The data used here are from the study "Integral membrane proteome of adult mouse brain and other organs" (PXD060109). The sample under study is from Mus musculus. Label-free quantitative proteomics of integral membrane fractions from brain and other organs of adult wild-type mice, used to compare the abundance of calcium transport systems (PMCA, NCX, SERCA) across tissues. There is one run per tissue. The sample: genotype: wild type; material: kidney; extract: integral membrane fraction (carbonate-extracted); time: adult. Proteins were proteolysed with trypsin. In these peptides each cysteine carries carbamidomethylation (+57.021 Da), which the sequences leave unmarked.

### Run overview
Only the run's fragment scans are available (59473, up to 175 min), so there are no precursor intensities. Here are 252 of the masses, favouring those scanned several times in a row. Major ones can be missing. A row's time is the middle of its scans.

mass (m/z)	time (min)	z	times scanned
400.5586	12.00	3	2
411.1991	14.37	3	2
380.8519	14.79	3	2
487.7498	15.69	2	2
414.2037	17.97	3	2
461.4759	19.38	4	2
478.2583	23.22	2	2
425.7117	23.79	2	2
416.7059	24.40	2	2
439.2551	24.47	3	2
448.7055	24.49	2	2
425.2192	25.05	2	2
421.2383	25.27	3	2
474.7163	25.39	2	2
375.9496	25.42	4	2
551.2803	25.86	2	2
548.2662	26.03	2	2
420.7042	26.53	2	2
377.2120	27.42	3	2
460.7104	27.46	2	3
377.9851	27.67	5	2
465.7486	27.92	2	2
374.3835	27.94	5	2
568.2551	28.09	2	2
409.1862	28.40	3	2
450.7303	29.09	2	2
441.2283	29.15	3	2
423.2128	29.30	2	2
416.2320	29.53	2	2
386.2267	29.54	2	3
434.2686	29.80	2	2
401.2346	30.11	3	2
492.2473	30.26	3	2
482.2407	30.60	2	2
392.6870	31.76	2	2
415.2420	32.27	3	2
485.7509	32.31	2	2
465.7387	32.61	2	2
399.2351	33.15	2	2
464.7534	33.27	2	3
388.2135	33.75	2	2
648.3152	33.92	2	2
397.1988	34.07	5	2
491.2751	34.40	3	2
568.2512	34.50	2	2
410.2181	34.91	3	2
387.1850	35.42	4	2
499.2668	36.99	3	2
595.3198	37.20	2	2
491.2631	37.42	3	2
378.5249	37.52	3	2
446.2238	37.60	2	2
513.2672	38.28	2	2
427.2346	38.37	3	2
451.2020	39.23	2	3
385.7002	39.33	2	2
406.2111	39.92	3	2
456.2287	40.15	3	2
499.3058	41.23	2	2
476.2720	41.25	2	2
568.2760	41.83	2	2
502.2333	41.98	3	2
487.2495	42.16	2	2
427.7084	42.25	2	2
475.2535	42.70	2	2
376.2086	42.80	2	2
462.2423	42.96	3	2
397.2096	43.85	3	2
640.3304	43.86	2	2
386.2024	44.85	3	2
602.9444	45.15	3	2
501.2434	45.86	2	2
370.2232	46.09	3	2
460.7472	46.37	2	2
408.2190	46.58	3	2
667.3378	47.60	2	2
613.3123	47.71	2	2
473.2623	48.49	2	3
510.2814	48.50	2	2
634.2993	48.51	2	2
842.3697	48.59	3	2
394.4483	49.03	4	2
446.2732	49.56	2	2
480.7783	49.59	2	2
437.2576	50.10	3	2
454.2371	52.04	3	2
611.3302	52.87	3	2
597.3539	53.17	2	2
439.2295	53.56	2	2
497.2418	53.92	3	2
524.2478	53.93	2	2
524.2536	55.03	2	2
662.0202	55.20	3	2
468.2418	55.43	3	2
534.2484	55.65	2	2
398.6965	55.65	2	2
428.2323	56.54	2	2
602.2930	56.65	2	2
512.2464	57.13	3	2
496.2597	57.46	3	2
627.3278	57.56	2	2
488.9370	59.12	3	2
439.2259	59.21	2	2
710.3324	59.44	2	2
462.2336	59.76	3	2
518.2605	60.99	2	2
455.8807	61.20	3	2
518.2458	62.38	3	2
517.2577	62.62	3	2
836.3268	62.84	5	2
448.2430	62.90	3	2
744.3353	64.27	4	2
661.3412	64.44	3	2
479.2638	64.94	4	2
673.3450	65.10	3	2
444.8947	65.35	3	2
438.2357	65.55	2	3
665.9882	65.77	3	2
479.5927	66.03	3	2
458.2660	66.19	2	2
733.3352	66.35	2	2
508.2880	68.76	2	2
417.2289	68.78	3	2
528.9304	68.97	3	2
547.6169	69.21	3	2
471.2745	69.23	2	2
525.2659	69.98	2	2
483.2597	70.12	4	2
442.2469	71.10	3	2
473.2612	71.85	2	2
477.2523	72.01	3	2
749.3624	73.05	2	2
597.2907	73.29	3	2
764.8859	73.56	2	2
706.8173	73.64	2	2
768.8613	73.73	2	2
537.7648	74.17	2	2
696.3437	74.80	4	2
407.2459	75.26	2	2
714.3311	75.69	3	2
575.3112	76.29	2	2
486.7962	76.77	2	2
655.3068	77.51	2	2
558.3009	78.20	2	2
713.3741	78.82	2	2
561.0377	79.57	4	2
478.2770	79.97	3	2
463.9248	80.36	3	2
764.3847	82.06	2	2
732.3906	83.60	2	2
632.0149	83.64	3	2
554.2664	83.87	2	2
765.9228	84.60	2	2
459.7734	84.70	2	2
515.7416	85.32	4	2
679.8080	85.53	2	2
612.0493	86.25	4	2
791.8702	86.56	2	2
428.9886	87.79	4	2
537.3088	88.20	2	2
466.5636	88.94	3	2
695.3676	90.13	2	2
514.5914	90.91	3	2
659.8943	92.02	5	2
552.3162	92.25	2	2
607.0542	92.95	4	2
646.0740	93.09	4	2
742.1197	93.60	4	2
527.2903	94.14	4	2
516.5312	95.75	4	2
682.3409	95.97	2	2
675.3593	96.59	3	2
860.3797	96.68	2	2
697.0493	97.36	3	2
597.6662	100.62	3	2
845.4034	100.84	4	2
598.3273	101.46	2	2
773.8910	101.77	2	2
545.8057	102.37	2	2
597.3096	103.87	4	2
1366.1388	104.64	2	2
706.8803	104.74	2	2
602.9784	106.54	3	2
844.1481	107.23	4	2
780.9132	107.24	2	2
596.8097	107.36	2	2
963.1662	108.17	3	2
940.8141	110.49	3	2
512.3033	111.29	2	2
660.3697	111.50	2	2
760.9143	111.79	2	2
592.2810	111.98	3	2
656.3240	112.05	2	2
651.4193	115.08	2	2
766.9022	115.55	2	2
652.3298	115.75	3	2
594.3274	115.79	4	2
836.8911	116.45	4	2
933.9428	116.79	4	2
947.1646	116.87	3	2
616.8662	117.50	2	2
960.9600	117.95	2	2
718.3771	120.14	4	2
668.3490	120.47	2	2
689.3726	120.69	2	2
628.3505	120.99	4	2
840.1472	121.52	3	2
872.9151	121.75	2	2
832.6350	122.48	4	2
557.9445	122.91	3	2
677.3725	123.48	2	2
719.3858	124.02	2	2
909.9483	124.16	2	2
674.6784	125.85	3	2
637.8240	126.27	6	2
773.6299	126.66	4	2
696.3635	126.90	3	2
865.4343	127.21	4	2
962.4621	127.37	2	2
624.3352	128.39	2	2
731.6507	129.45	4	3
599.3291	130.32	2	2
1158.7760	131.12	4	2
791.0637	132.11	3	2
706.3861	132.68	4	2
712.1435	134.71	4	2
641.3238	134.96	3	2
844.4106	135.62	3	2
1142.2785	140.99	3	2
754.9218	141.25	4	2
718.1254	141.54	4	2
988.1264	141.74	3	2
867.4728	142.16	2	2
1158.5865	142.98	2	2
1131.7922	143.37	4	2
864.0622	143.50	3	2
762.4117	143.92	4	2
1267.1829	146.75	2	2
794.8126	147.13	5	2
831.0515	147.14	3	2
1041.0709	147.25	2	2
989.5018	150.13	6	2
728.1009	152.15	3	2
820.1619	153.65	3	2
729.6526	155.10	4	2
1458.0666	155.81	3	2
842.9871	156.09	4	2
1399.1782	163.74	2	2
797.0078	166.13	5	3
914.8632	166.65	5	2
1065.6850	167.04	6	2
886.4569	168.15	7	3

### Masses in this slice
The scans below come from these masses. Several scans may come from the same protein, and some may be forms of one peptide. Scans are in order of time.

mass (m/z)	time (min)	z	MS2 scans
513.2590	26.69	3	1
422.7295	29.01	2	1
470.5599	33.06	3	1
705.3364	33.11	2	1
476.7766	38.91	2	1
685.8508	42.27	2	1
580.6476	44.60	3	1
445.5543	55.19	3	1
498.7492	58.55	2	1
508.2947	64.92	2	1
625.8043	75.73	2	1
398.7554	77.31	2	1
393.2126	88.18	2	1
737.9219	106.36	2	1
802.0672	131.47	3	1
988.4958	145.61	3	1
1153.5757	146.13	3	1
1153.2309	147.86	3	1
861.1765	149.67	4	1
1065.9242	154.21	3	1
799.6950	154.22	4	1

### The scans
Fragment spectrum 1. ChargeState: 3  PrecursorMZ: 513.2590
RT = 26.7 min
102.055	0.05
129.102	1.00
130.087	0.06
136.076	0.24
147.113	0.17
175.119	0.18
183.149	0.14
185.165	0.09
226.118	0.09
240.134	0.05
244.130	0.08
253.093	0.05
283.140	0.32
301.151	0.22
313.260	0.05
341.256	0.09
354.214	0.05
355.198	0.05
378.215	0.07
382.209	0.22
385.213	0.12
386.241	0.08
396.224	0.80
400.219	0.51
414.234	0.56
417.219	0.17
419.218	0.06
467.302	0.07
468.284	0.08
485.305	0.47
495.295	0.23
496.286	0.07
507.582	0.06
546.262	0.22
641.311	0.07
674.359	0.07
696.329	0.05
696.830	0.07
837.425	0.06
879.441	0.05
Leading candidate: KQLDSEYKEGGQR (0.99)
Source protein: Transmembrane protein 19 (Tmem19, Q91W52)
Ion assignments: 136.076 = Y immonium, 546.262 = y5, 175.119 = y1, 417.219 = y4, 641.311 = y11(2+), 674.359 = y6, 696.830 = y12-NH3(2+), 419.218 = y7(2+), 837.425 = y7, 507.582 = prec-NH3(3+), 696.329 = y12-H2O(2+), 102.055 = E immonium, 240.134 = b2-NH3

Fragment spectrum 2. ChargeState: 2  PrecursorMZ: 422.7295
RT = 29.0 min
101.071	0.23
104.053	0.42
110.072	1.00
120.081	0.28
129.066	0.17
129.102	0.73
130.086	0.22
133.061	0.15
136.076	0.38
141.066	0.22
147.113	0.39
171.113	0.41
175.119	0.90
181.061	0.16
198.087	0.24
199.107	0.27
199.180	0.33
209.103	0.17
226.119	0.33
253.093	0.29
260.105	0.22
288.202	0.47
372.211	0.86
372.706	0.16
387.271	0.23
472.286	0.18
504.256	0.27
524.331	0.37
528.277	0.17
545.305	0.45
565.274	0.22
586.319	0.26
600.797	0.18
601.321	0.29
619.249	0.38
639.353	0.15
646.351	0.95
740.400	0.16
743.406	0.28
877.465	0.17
Leading candidate: TPTQELR (0.99)
Source protein: Isoform 3 of Patatin-like phospholipase domain-containing protein 6 (Pnpla6, Q3TRM4-3)
Ion assignments: 646.351 = y5, 175.119 = y1, 372.211 = y6(2+), 288.202 = y2, 545.305 = y4, 171.113 = a2, 743.406 = y6, 199.107 = b2, 101.071 = Q immonium, 528.277 = y4-NH3

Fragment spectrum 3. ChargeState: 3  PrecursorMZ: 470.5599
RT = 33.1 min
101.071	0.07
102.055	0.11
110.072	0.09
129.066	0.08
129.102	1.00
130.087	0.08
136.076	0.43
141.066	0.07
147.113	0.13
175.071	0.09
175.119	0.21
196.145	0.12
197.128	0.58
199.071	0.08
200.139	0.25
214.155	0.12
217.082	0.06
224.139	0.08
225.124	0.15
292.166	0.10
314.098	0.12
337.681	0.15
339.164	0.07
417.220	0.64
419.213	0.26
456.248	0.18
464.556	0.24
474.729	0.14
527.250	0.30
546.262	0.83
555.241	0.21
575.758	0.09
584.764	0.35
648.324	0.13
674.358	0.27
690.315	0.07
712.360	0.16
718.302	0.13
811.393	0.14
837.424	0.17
Relative to scan 1, the neutral mass is about 128.10 Da lighter. The peaks in common include scan 1's y1, y4, y5, y6, y7 and y7(2+).
Leading candidate: QLDSEYKEGGQR (0.99)
Source protein: Transmembrane protein 19 (Tmem19, Q91W52)
Ion assignments: 546.262 = y5, 417.220 = y4, 136.076 = Y immonium, 584.764 = y10(2+), 527.250 = y9(2+), 674.358 = y6, 419.213 = y7(2+), 464.556 = prec-H2O(3+), 175.119 = y1, 555.241 = b5-H2O, 837.424 = y7, 225.124 = b2-NH3, 337.681 = y6(2+), 474.729 = y8-H2O(2+), 718.302 = b6-H2O, 214.155 = a2, 102.055 = E immonium, 292.166 = int(YK), 575.758 = y10-H2O(2+), 199.071 = int(SE-H2O), 224.139 = b2-H2O, 101.071 = a1, 339.164 = b3-H2O, 217.082 = int(SE)

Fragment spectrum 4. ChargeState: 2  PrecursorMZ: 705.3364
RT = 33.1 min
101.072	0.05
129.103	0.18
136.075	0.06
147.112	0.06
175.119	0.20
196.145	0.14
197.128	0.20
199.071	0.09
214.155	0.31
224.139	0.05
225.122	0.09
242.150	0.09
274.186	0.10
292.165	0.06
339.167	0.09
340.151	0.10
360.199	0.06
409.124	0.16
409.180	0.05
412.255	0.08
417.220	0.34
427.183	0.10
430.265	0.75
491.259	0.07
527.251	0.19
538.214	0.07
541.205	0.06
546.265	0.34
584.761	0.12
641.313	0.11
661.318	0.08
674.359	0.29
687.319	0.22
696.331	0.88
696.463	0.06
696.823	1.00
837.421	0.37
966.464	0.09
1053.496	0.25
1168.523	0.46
The same neutral mass as scan 3, at another charge and at about the same time. The peaks in common include scan 3's y1, y4, y5, y6, y7, y9(2+) and y10(2+).
Leading candidate: QLDSEYKEGGQR (0.99)
Source protein: Transmembrane protein 19 (Tmem19, Q91W52)
Ion assignments: 696.823 = prec-NH3(2+), 696.331 = prec-H2O(2+), 1168.523 = y10, 837.421 = y7, 546.265 = y5, 417.220 = y4, 214.155 = a2, 674.359 = y6, 1053.496 = y9, 175.119 = y1, 527.251 = y9(2+), 584.761 = y10(2+), 641.313 = y11(2+), 340.151 = b3-NH3, 427.183 = b4-NH3, 339.167 = b3-H2O, 966.464 = y8, 225.122 = b2-NH3, 242.150 = b2, 292.165 = int(YK), 360.199 = y3, 136.075 = Y immonium, 101.072 = a1, 224.139 = b2-H2O

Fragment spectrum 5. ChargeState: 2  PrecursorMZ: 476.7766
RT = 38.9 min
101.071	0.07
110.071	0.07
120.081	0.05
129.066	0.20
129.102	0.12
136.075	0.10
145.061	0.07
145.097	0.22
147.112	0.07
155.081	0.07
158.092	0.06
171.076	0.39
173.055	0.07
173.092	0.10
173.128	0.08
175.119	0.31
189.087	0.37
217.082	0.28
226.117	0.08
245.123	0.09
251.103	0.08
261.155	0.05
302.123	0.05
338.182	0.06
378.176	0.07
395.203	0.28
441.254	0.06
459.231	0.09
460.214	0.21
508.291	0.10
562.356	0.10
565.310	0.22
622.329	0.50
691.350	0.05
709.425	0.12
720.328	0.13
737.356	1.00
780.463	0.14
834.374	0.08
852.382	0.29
Leading candidate: ATAFSSLKK (0.99)
Source protein: Serine palmitoyltransferase 1 (Sptlc1, O35704)
Ion assignments: 395.203 = b8-NH3(2+), 145.097 = a2, 460.214 = b5-H2O, 780.463 = y7, 709.425 = y6, 129.102 = y1-H2O, 562.356 = y5, 173.092 = b2, 226.117 = b3-H2O, 155.081 = b2-H2O, 147.112 = y1, 441.254 = y8(2+), 120.081 = F immonium

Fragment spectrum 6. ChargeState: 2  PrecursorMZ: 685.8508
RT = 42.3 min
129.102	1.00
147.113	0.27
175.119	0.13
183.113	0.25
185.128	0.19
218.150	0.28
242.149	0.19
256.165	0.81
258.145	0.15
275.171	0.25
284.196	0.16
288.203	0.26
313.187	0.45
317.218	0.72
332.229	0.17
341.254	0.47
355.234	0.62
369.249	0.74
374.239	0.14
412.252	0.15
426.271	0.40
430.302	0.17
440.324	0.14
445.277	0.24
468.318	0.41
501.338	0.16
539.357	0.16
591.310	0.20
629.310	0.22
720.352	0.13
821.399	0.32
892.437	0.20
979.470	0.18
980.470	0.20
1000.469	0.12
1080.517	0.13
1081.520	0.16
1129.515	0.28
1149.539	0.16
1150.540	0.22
Leading candidate: unknown

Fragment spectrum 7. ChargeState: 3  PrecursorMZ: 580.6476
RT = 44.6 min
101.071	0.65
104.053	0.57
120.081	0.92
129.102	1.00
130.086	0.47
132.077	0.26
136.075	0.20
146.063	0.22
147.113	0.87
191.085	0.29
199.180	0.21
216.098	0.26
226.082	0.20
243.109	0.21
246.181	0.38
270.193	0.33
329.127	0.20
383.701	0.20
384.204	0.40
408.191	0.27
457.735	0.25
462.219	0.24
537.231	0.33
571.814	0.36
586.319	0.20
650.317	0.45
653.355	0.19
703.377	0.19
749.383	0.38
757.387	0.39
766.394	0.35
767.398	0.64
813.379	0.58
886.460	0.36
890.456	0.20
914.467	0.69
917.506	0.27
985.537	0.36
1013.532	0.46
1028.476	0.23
Leading candidate: LLKEQEIEDQKNPR (0.60); DALQAVREELKPDQK (0.05)
The evidence is split between these peptides.
Source protein: Serine palmitoyltransferase 1 (Sptlc1, O35704), if the peptide is right
Ion assignments (best match): 101.071 = Q immonium, 757.387 = y6, 199.180 = a2
Another precursor seems to contribute: MSQYLENM(+15.99)K, charge 2, m/z 580.26; its peaks: 147.113 = y1, 408.191 = y3, 537.231 = y4, 650.317 = y5, 813.379 = y6, 1028.476 = y8

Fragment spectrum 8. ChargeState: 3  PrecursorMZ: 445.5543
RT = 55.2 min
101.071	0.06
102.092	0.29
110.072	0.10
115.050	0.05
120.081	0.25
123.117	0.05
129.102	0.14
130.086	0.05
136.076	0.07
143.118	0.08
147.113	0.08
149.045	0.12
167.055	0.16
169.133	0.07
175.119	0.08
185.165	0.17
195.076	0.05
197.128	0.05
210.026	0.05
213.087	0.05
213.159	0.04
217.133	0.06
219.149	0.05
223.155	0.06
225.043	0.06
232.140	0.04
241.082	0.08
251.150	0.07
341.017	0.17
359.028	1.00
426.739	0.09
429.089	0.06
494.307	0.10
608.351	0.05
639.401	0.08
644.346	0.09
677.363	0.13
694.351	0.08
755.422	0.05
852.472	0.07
Leading candidate: none found

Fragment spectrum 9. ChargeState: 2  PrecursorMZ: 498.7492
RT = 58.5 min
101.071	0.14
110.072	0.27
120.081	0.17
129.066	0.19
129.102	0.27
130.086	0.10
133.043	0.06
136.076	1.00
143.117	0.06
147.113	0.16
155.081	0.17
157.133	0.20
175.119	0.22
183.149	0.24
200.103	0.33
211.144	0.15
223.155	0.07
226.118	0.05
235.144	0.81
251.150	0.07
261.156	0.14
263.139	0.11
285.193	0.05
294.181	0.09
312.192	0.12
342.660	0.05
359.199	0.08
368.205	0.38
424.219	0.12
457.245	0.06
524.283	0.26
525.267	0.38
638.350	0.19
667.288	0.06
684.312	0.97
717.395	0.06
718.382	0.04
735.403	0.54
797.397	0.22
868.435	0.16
Leading candidate: GAAICSYVR (0.99)
Source protein: Alpha-1,3/1,6-mannosyltransferase ALG2 (Alg2, Q9DBE8)
Ion assignments: 136.076 = Y immonium, 684.312 = y5, 235.144 = int(YV-CO), 200.103 = b3, 524.283 = y4, 175.119 = y1, 797.397 = y6, 129.066 = b2, 868.435 = y7, 101.071 = a2, 263.139 = int(YV), 667.288 = y5-NH3, 133.043 = C(cam) immonium, 342.660 = y5(2+)

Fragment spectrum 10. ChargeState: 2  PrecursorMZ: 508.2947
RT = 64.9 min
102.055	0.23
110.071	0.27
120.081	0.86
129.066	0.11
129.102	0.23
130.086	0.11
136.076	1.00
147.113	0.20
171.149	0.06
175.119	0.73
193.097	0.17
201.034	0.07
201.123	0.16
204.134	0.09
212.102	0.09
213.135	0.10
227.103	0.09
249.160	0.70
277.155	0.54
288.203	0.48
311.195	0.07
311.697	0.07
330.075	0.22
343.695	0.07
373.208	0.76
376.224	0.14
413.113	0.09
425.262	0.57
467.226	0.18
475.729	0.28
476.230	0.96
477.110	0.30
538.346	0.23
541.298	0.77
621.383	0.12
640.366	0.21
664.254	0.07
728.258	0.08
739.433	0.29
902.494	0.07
Leading candidate: LYVVPAPEK (0.99)
Source protein: Proton-coupled folate transporter (Slc46a1, Q6PEM8)
Ion assignments: 136.076 = Y immonium, 541.298 = y5, 373.208 = y3, 249.160 = a2, 277.155 = b2, 739.433 = y7, 102.055 = E immonium, 129.102 = y1-H2O, 640.366 = y6, 147.113 = y1, 376.224 = b3, 130.086 = y1-NH3, 227.103 = int(PE), 902.494 = y8

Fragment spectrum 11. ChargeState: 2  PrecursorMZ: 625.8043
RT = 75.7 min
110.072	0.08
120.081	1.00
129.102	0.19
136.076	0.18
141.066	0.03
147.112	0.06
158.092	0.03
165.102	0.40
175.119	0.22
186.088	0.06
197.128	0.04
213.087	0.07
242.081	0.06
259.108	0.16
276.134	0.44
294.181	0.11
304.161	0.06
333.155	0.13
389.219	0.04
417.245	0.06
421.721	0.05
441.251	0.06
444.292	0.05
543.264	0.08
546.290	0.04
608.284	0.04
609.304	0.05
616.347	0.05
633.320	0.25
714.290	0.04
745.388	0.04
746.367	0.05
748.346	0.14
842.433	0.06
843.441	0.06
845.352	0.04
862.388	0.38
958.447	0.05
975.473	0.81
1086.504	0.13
Leading candidate: KM(+15.99)VQESDLER (0.99)
Source protein: Alpha-1,3/1,6-mannosyltransferase ALG2 (Alg2, Q9DBE8)
Ion assignments: 975.473 = y8, 276.134 = b2, 175.119 = y1, 259.108 = b2-NH3, 748.346 = y6, 417.245 = y3, 304.161 = y2, 958.447 = y8-NH3, 158.092 = y1-NH3

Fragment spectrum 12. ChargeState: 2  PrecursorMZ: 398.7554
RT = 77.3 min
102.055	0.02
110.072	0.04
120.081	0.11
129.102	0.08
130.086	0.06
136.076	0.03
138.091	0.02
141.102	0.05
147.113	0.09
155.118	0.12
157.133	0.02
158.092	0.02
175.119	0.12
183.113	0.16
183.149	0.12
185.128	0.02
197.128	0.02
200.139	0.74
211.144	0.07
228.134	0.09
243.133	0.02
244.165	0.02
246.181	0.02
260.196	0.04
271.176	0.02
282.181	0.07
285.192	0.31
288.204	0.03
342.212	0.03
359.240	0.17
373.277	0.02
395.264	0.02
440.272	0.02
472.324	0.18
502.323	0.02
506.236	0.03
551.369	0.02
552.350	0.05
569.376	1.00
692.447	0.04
Leading candidate: NLPLALR (0.99)
Source protein: Alpha-1,3/1,6-mannosyltransferase ALG2 (Alg2, Q9DBE8)
Ion assignments: 569.376 = y5, 200.139 = a2, 285.192 = y5(2+), 472.324 = y4, 359.240 = y3, 175.119 = y1, 183.149 = int(LP-CO), 228.134 = b2, 282.181 = int(PLA), 211.144 = int(LP), 552.350 = y5-NH3, 342.212 = y3-NH3, 288.204 = y2, 158.092 = y1-NH3, 185.128 = int(LA), 271.176 = y2-NH3, 395.264 = int(LPLA), 157.133 = int(LA-CO)

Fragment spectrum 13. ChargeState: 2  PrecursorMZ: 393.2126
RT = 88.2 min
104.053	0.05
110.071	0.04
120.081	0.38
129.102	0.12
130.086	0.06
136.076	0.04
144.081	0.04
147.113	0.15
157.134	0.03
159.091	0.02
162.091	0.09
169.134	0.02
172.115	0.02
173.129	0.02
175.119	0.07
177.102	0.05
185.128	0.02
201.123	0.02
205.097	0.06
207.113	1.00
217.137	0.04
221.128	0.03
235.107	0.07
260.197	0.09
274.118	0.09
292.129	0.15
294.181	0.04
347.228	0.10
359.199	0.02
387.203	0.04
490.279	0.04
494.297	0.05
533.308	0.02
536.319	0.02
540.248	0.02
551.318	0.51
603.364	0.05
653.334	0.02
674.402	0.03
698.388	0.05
Leading candidate: SFGLFSK (0.95)
Source protein: Ectopic P granules protein 5 homolog (Epg5, Q80TA9)
Ion assignments: 207.113 = a2, 551.318 = y5, 120.081 = F immonium, 147.113 = y1, 292.129 = b3, 129.102 = y1-H2O, 274.118 = b3-H2O, 235.107 = b2, 130.086 = y1-NH3, 205.097 = int(FG), 698.388 = y6, 494.297 = y4, 177.102 = int(FG-CO), 387.203 = b4-H2O, 533.308 = y5-H2O

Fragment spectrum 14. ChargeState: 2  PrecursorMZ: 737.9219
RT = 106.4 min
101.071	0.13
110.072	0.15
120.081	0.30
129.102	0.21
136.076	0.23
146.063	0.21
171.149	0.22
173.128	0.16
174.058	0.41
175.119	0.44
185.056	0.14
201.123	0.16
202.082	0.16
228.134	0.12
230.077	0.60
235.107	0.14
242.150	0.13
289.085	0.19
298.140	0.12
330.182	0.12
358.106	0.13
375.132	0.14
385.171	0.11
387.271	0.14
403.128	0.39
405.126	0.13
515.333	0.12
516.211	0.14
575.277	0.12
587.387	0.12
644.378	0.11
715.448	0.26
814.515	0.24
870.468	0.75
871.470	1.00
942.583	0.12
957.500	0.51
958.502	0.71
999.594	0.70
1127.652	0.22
Leading candidate: FSLQGQVQTVLVR (0.99)
Source protein: Transmembrane protein 82 (Tmem82, Q8R115)
Ion assignments: 999.594 = y9, 175.119 = y1, 120.081 = F immonium, 715.448 = y6, 814.515 = y7, 1127.652 = y10, 387.271 = y3, 235.107 = b2, 101.071 = Q immonium, 330.182 = b3-H2O, 587.387 = y5

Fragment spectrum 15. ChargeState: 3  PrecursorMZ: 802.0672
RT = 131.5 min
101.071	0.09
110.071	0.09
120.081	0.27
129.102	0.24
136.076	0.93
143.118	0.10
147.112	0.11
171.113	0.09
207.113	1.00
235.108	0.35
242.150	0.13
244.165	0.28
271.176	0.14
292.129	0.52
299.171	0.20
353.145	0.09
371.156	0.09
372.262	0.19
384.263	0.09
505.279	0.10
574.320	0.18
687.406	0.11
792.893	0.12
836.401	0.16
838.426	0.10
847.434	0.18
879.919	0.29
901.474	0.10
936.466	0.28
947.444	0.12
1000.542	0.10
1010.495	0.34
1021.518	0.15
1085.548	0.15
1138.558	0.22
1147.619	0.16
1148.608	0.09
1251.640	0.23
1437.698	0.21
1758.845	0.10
Leading candidate: AYGAGLLSSFGELQYCLSDKPK (0.99)
Source protein: Phenylalanine-4-hydroxylase (Pah, P16331)
Ion assignments: 207.113 = a2, 136.076 = Y immonium, 292.129 = b3, 235.108 = b2, 1010.495 = y8, 879.919 = y15(2+), 936.466 = y16(2+), 244.165 = y2, 120.081 = F immonium, 129.102 = y1-H2O, 1251.640 = y10, 1138.558 = y9, 1437.698 = y12, 299.171 = int(GAGL), 372.262 = y3, 847.434 = y7, 574.320 = y5, 836.401 = y14(2+), 1021.518 = y18(2+), 1085.548 = y20(2+), 242.150 = int(LQ), 792.893 = y13(2+), 147.112 = y1, 687.406 = y6, 1758.845 = y15, 143.118 = int(GL-CO), 101.071 = Q immonium, 171.113 = int(GL)

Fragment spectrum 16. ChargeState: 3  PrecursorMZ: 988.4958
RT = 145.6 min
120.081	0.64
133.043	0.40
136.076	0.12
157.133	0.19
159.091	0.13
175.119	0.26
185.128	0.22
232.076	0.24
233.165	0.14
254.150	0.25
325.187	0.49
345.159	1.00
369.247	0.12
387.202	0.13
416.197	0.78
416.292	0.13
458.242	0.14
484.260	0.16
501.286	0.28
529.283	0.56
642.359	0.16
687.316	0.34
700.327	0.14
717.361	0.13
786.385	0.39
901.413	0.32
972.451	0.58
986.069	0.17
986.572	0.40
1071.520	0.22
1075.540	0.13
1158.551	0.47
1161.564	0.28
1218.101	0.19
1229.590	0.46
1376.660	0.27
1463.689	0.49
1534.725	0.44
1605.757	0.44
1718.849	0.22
Leading candidate: ALCALLGDFNGLLAASFASVADVSSNHSR (0.99)
Source protein: Proton-coupled folate transporter (Slc46a1, Q6PEM8)
Ion assignments: 345.159 = b3, 416.197 = b4, 120.081 = F immonium, 972.451 = y9, 529.283 = b5, 1463.689 = y14, 1158.551 = y11, 1229.590 = y12, 1605.757 = y16, 1534.725 = y15, 133.043 = C(cam) immonium, 786.385 = y7, 687.316 = y6, 901.413 = y8, 501.286 = a5, 1161.564 = y23(2+), 1376.660 = y13, 175.119 = y1, 232.076 = int(CA), 1718.849 = y17, 1071.520 = y10, 185.128 = b2, 157.133 = a2, 1218.101 = y24(2+), 642.359 = b6, 458.242 = int(LCAL), 369.247 = int(LLAA)

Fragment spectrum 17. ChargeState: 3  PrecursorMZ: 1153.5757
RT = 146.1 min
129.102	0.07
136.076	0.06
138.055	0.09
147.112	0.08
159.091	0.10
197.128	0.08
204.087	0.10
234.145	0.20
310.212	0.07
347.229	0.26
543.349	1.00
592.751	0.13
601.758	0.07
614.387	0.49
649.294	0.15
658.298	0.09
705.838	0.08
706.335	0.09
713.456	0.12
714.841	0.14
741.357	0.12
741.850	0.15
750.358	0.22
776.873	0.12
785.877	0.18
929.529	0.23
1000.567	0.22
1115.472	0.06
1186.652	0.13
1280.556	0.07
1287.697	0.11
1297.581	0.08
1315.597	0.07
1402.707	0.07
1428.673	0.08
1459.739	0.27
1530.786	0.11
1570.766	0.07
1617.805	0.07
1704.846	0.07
Leading candidate: QHTASWMCLSLLAALASSAGDTWASEVAPVLSK (0.99)
Source protein: Transmembrane protein 19 (Tmem19, Q91W52)
Ion assignments: 543.349 = y5, 614.387 = y6, 1459.739 = y14, 347.229 = y3, 929.529 = y9, 1000.567 = y10, 750.358 = b13(2+), 234.145 = y2, 785.877 = b14(2+), 649.294 = b11-H2O(2+), 741.850 = b13-NH3(2+), 714.841 = b12(2+), 592.751 = b10-H2O(2+), 1186.652 = y11, 741.357 = b13-H2O(2+), 713.456 = y7, 776.873 = b14-H2O(2+), 1530.786 = y15, 1287.697 = y12, 159.091 = W immonium, 706.335 = b12-NH3(2+), 658.298 = b11(2+), 1428.673 = b12, 197.128 = int(PV), 1297.581 = b11-H2O, 705.838 = b12-H2O(2+), 147.112 = y1, 1704.846 = y17, 601.758 = b10(2+), 1402.707 = y13, 1315.597 = b11, 1617.805 = y16, 1570.766 = b14, 129.102 = y1-H2O, 310.212 = int(PVL), 1115.472 = b9

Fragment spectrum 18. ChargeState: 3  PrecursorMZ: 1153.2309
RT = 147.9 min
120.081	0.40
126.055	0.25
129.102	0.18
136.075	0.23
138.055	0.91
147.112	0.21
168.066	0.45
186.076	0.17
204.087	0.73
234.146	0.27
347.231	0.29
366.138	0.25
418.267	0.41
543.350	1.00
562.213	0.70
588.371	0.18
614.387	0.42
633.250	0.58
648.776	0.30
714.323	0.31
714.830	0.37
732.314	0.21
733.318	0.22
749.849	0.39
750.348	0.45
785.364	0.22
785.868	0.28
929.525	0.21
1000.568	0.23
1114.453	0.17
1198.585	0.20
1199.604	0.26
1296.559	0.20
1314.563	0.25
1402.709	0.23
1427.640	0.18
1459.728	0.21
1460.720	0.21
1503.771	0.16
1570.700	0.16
Relative to scan 17, the neutral mass is about 1.03 Da lighter. Shared peaks include scan 17's y2, y3, y5, y6, y9, y10, y13 and y14. Shifted by that mass, divided by the ion's charge: that scan's b9 to 1114.453, b11 to 1314.563, b12 to 1427.640, b12(2+) to 714.323, b13(2+) to 749.849.
Leading candidate: (-17.03)-QHTASWM(+15.99)CLSLLAALASSAGDTWASEVAPVLSK (0.90)
Source protein: Transmembrane protein 19 (Tmem19, Q91W52)
Ion assignments: 543.350 = y5, 750.348 = b13(2+) iso1, 614.387 = y6, 749.849 = b13(2+), 714.830 = b12(2+) iso1, 714.323 = b12(2+), 648.776 = b11-H2O(2+), 347.231 = y3, 785.868 = b14(2+) iso1, 234.146 = y2, 1314.563 = b11, 1402.709 = y13, 1000.568 = y10, 785.364 = b14(2+), 929.525 = y9, 1460.720 = y14 iso1, 147.112 = y1, 1459.728 = y14, 1296.559 = b11-H2O, 1427.640 = b12, 129.102 = y1-H2O, 1114.453 = b9

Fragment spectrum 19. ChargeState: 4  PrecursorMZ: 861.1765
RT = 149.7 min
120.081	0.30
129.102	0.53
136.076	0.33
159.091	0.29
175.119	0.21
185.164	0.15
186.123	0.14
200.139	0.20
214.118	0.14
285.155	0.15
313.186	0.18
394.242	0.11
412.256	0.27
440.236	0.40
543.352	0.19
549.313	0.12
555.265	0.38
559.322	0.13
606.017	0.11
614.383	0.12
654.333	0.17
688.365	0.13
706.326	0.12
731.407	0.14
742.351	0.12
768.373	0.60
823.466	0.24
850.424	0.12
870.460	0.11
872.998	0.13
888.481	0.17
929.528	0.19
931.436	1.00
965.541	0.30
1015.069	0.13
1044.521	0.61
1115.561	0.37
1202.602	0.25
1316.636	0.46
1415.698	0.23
Against scan 18, the neutral mass is about 15.99 Da lighter. The peaks in common include scan 18's y5, y6 and y9. Moved by the same mass, divided by the ion's charge: that scan's b12(2+) to 706.326.
Leading candidate: (-17.03)-QHTASWMCLSLLAALASSAGDTWASEVAPVLSK (0.60)
Source protein: Transmembrane protein 19 (Tmem19, Q91W52), if the peptide is right
Ion assignments: 768.373 = b14-H2O(2+), 129.102 = y1-H2O, 159.091 = W immonium, 543.352 = y5, 929.528 = y9, 706.326 = b12(2+), 614.383 = y6

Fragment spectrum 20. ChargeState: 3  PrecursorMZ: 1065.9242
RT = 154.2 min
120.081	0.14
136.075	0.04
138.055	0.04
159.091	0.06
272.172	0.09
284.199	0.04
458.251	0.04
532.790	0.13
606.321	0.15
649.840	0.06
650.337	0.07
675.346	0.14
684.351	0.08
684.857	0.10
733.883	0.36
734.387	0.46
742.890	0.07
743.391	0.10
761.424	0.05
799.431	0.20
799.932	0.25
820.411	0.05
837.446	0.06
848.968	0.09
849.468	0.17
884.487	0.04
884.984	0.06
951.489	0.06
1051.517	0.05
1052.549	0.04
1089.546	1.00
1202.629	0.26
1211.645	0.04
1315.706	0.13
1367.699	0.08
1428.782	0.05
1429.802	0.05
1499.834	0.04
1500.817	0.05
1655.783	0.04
Leading candidate: PILDNNAVNLFSSVLVALLLPTAASGFWPR (0.90)
Source protein: Transmembrane protein 19 (Tmem19, Q91W52)
Ion assignments: 1089.546 = y10, 1202.629 = y11, 120.081 = F immonium, 1315.706 = y12, 272.172 = y2, 1367.699 = b13-H2O, 951.489 = b9, 837.446 = b8, 159.091 = W immonium, 820.411 = y7, 1211.645 = b11, 1499.834 = y14, 284.199 = int(LVA), 458.251 = y3

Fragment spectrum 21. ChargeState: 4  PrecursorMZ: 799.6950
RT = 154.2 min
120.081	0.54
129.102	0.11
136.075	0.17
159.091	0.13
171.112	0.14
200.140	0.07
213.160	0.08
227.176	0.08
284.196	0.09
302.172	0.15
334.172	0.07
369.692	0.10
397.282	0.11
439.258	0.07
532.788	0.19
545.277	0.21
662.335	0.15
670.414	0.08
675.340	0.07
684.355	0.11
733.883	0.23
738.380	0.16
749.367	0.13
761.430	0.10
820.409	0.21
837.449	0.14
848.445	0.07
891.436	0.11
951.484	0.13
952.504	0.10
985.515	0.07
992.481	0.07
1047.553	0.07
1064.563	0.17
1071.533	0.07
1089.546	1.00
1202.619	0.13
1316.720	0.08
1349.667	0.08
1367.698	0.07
Same neutral mass as scan 20, in a different charge state and at about the same time. The peaks in common include that scan's b8, b9, y7, y10 and y11.
Leading candidate: PILDNNAVNLFSSVLVALLLPTAASGFWPR (0.90)
Source protein: Transmembrane protein 19 (Tmem19, Q91W52)
Ion assignments: 1089.546 = y10, 120.081 = F immonium, 820.409 = y7, 545.277 = y10(2+), 1064.563 = b10, 738.380 = b7, 662.335 = y5, 171.112 = int(AV), 837.449 = b8, 1202.619 = y11, 951.484 = b9, 159.091 = W immonium, 749.367 = y6, 891.436 = y8, 284.196 = int(LVA), 213.160 = int(VL), 227.176 = int(IL), 439.258 = b4, 992.481 = y9, 1047.553 = b10-NH3, 1367.698 = b13-H2O, 1071.533 = y10-H2O

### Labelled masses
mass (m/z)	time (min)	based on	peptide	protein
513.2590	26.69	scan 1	KQLDSEYKEGGQR	Tmem19
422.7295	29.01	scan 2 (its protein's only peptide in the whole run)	TPTQELR	Pnpla6 (rests on one peptide)
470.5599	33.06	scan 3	QLDSEYKEGGQR	Tmem19
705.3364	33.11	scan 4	QLDSEYKEGGQR	Tmem19
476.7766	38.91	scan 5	ATAFSSLKK	Sptlc1
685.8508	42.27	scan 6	not assigned	-
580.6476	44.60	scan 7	LLKEQEIEDQKNPR (uncertain)	Sptlc1, if the peptide is right
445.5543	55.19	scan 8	not assigned	-
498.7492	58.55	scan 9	GAAICSYVR	Alg2
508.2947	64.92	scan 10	LYVVPAPEK	Slc46a1
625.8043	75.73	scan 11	KM(+15.99)VQESDLER	Alg2
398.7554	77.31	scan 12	NLPLALR	Alg2
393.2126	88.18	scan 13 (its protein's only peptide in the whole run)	SFGLFSK	Epg5 (rests on one peptide)
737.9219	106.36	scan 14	FSLQGQVQTVLVR	Tmem82
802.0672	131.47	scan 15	AYGAGLLSSFGELQYCLSDKPK	Pah
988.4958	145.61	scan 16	ALCALLGDFNGLLAASFASVADVSSNHSR	Slc46a1
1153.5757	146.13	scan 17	QHTASWMCLSLLAALASSAGDTWASEVAPVLSK	Tmem19
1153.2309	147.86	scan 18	(-17.03)-QHTASWM(+15.99)CLSLLAALASSAGDTWASEVAPVLSK	Tmem19
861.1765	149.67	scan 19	(-17.03)-QHTASWMCLSLLAALASSAGDTWASEVAPVLSK (uncertain)	Tmem19, if the peptide is right
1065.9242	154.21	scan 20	PILDNNAVNLFSSVLVALLLPTAASGFWPR	Tmem19
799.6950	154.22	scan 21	PILDNNAVNLFSSVLVALLLPTAASGFWPR	Tmem19

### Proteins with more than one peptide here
- Scans 1, 3, 4, 17, 18, 20 and 21: 4 peptides of Transmembrane protein 19 (Tmem19, Q91W52). These scans cover residues 119-131, 166-198 and 306-335 of its 336 residues. Scan 19 may belong here too.
- Scans 9, 11 and 12: 3 peptides of Alpha-1,3/1,6-mannosyltransferase ALG2 (Alg2, Q9DBE8). These scans cover residues 85-93, 239-245 and 286-295 of its 415 residues.
- Scans 10 and 16: 2 peptides of Proton-coupled folate transporter (Slc46a1, Q6PEM8). These scans cover residues 149-177 and 254-262 of its 459 residues.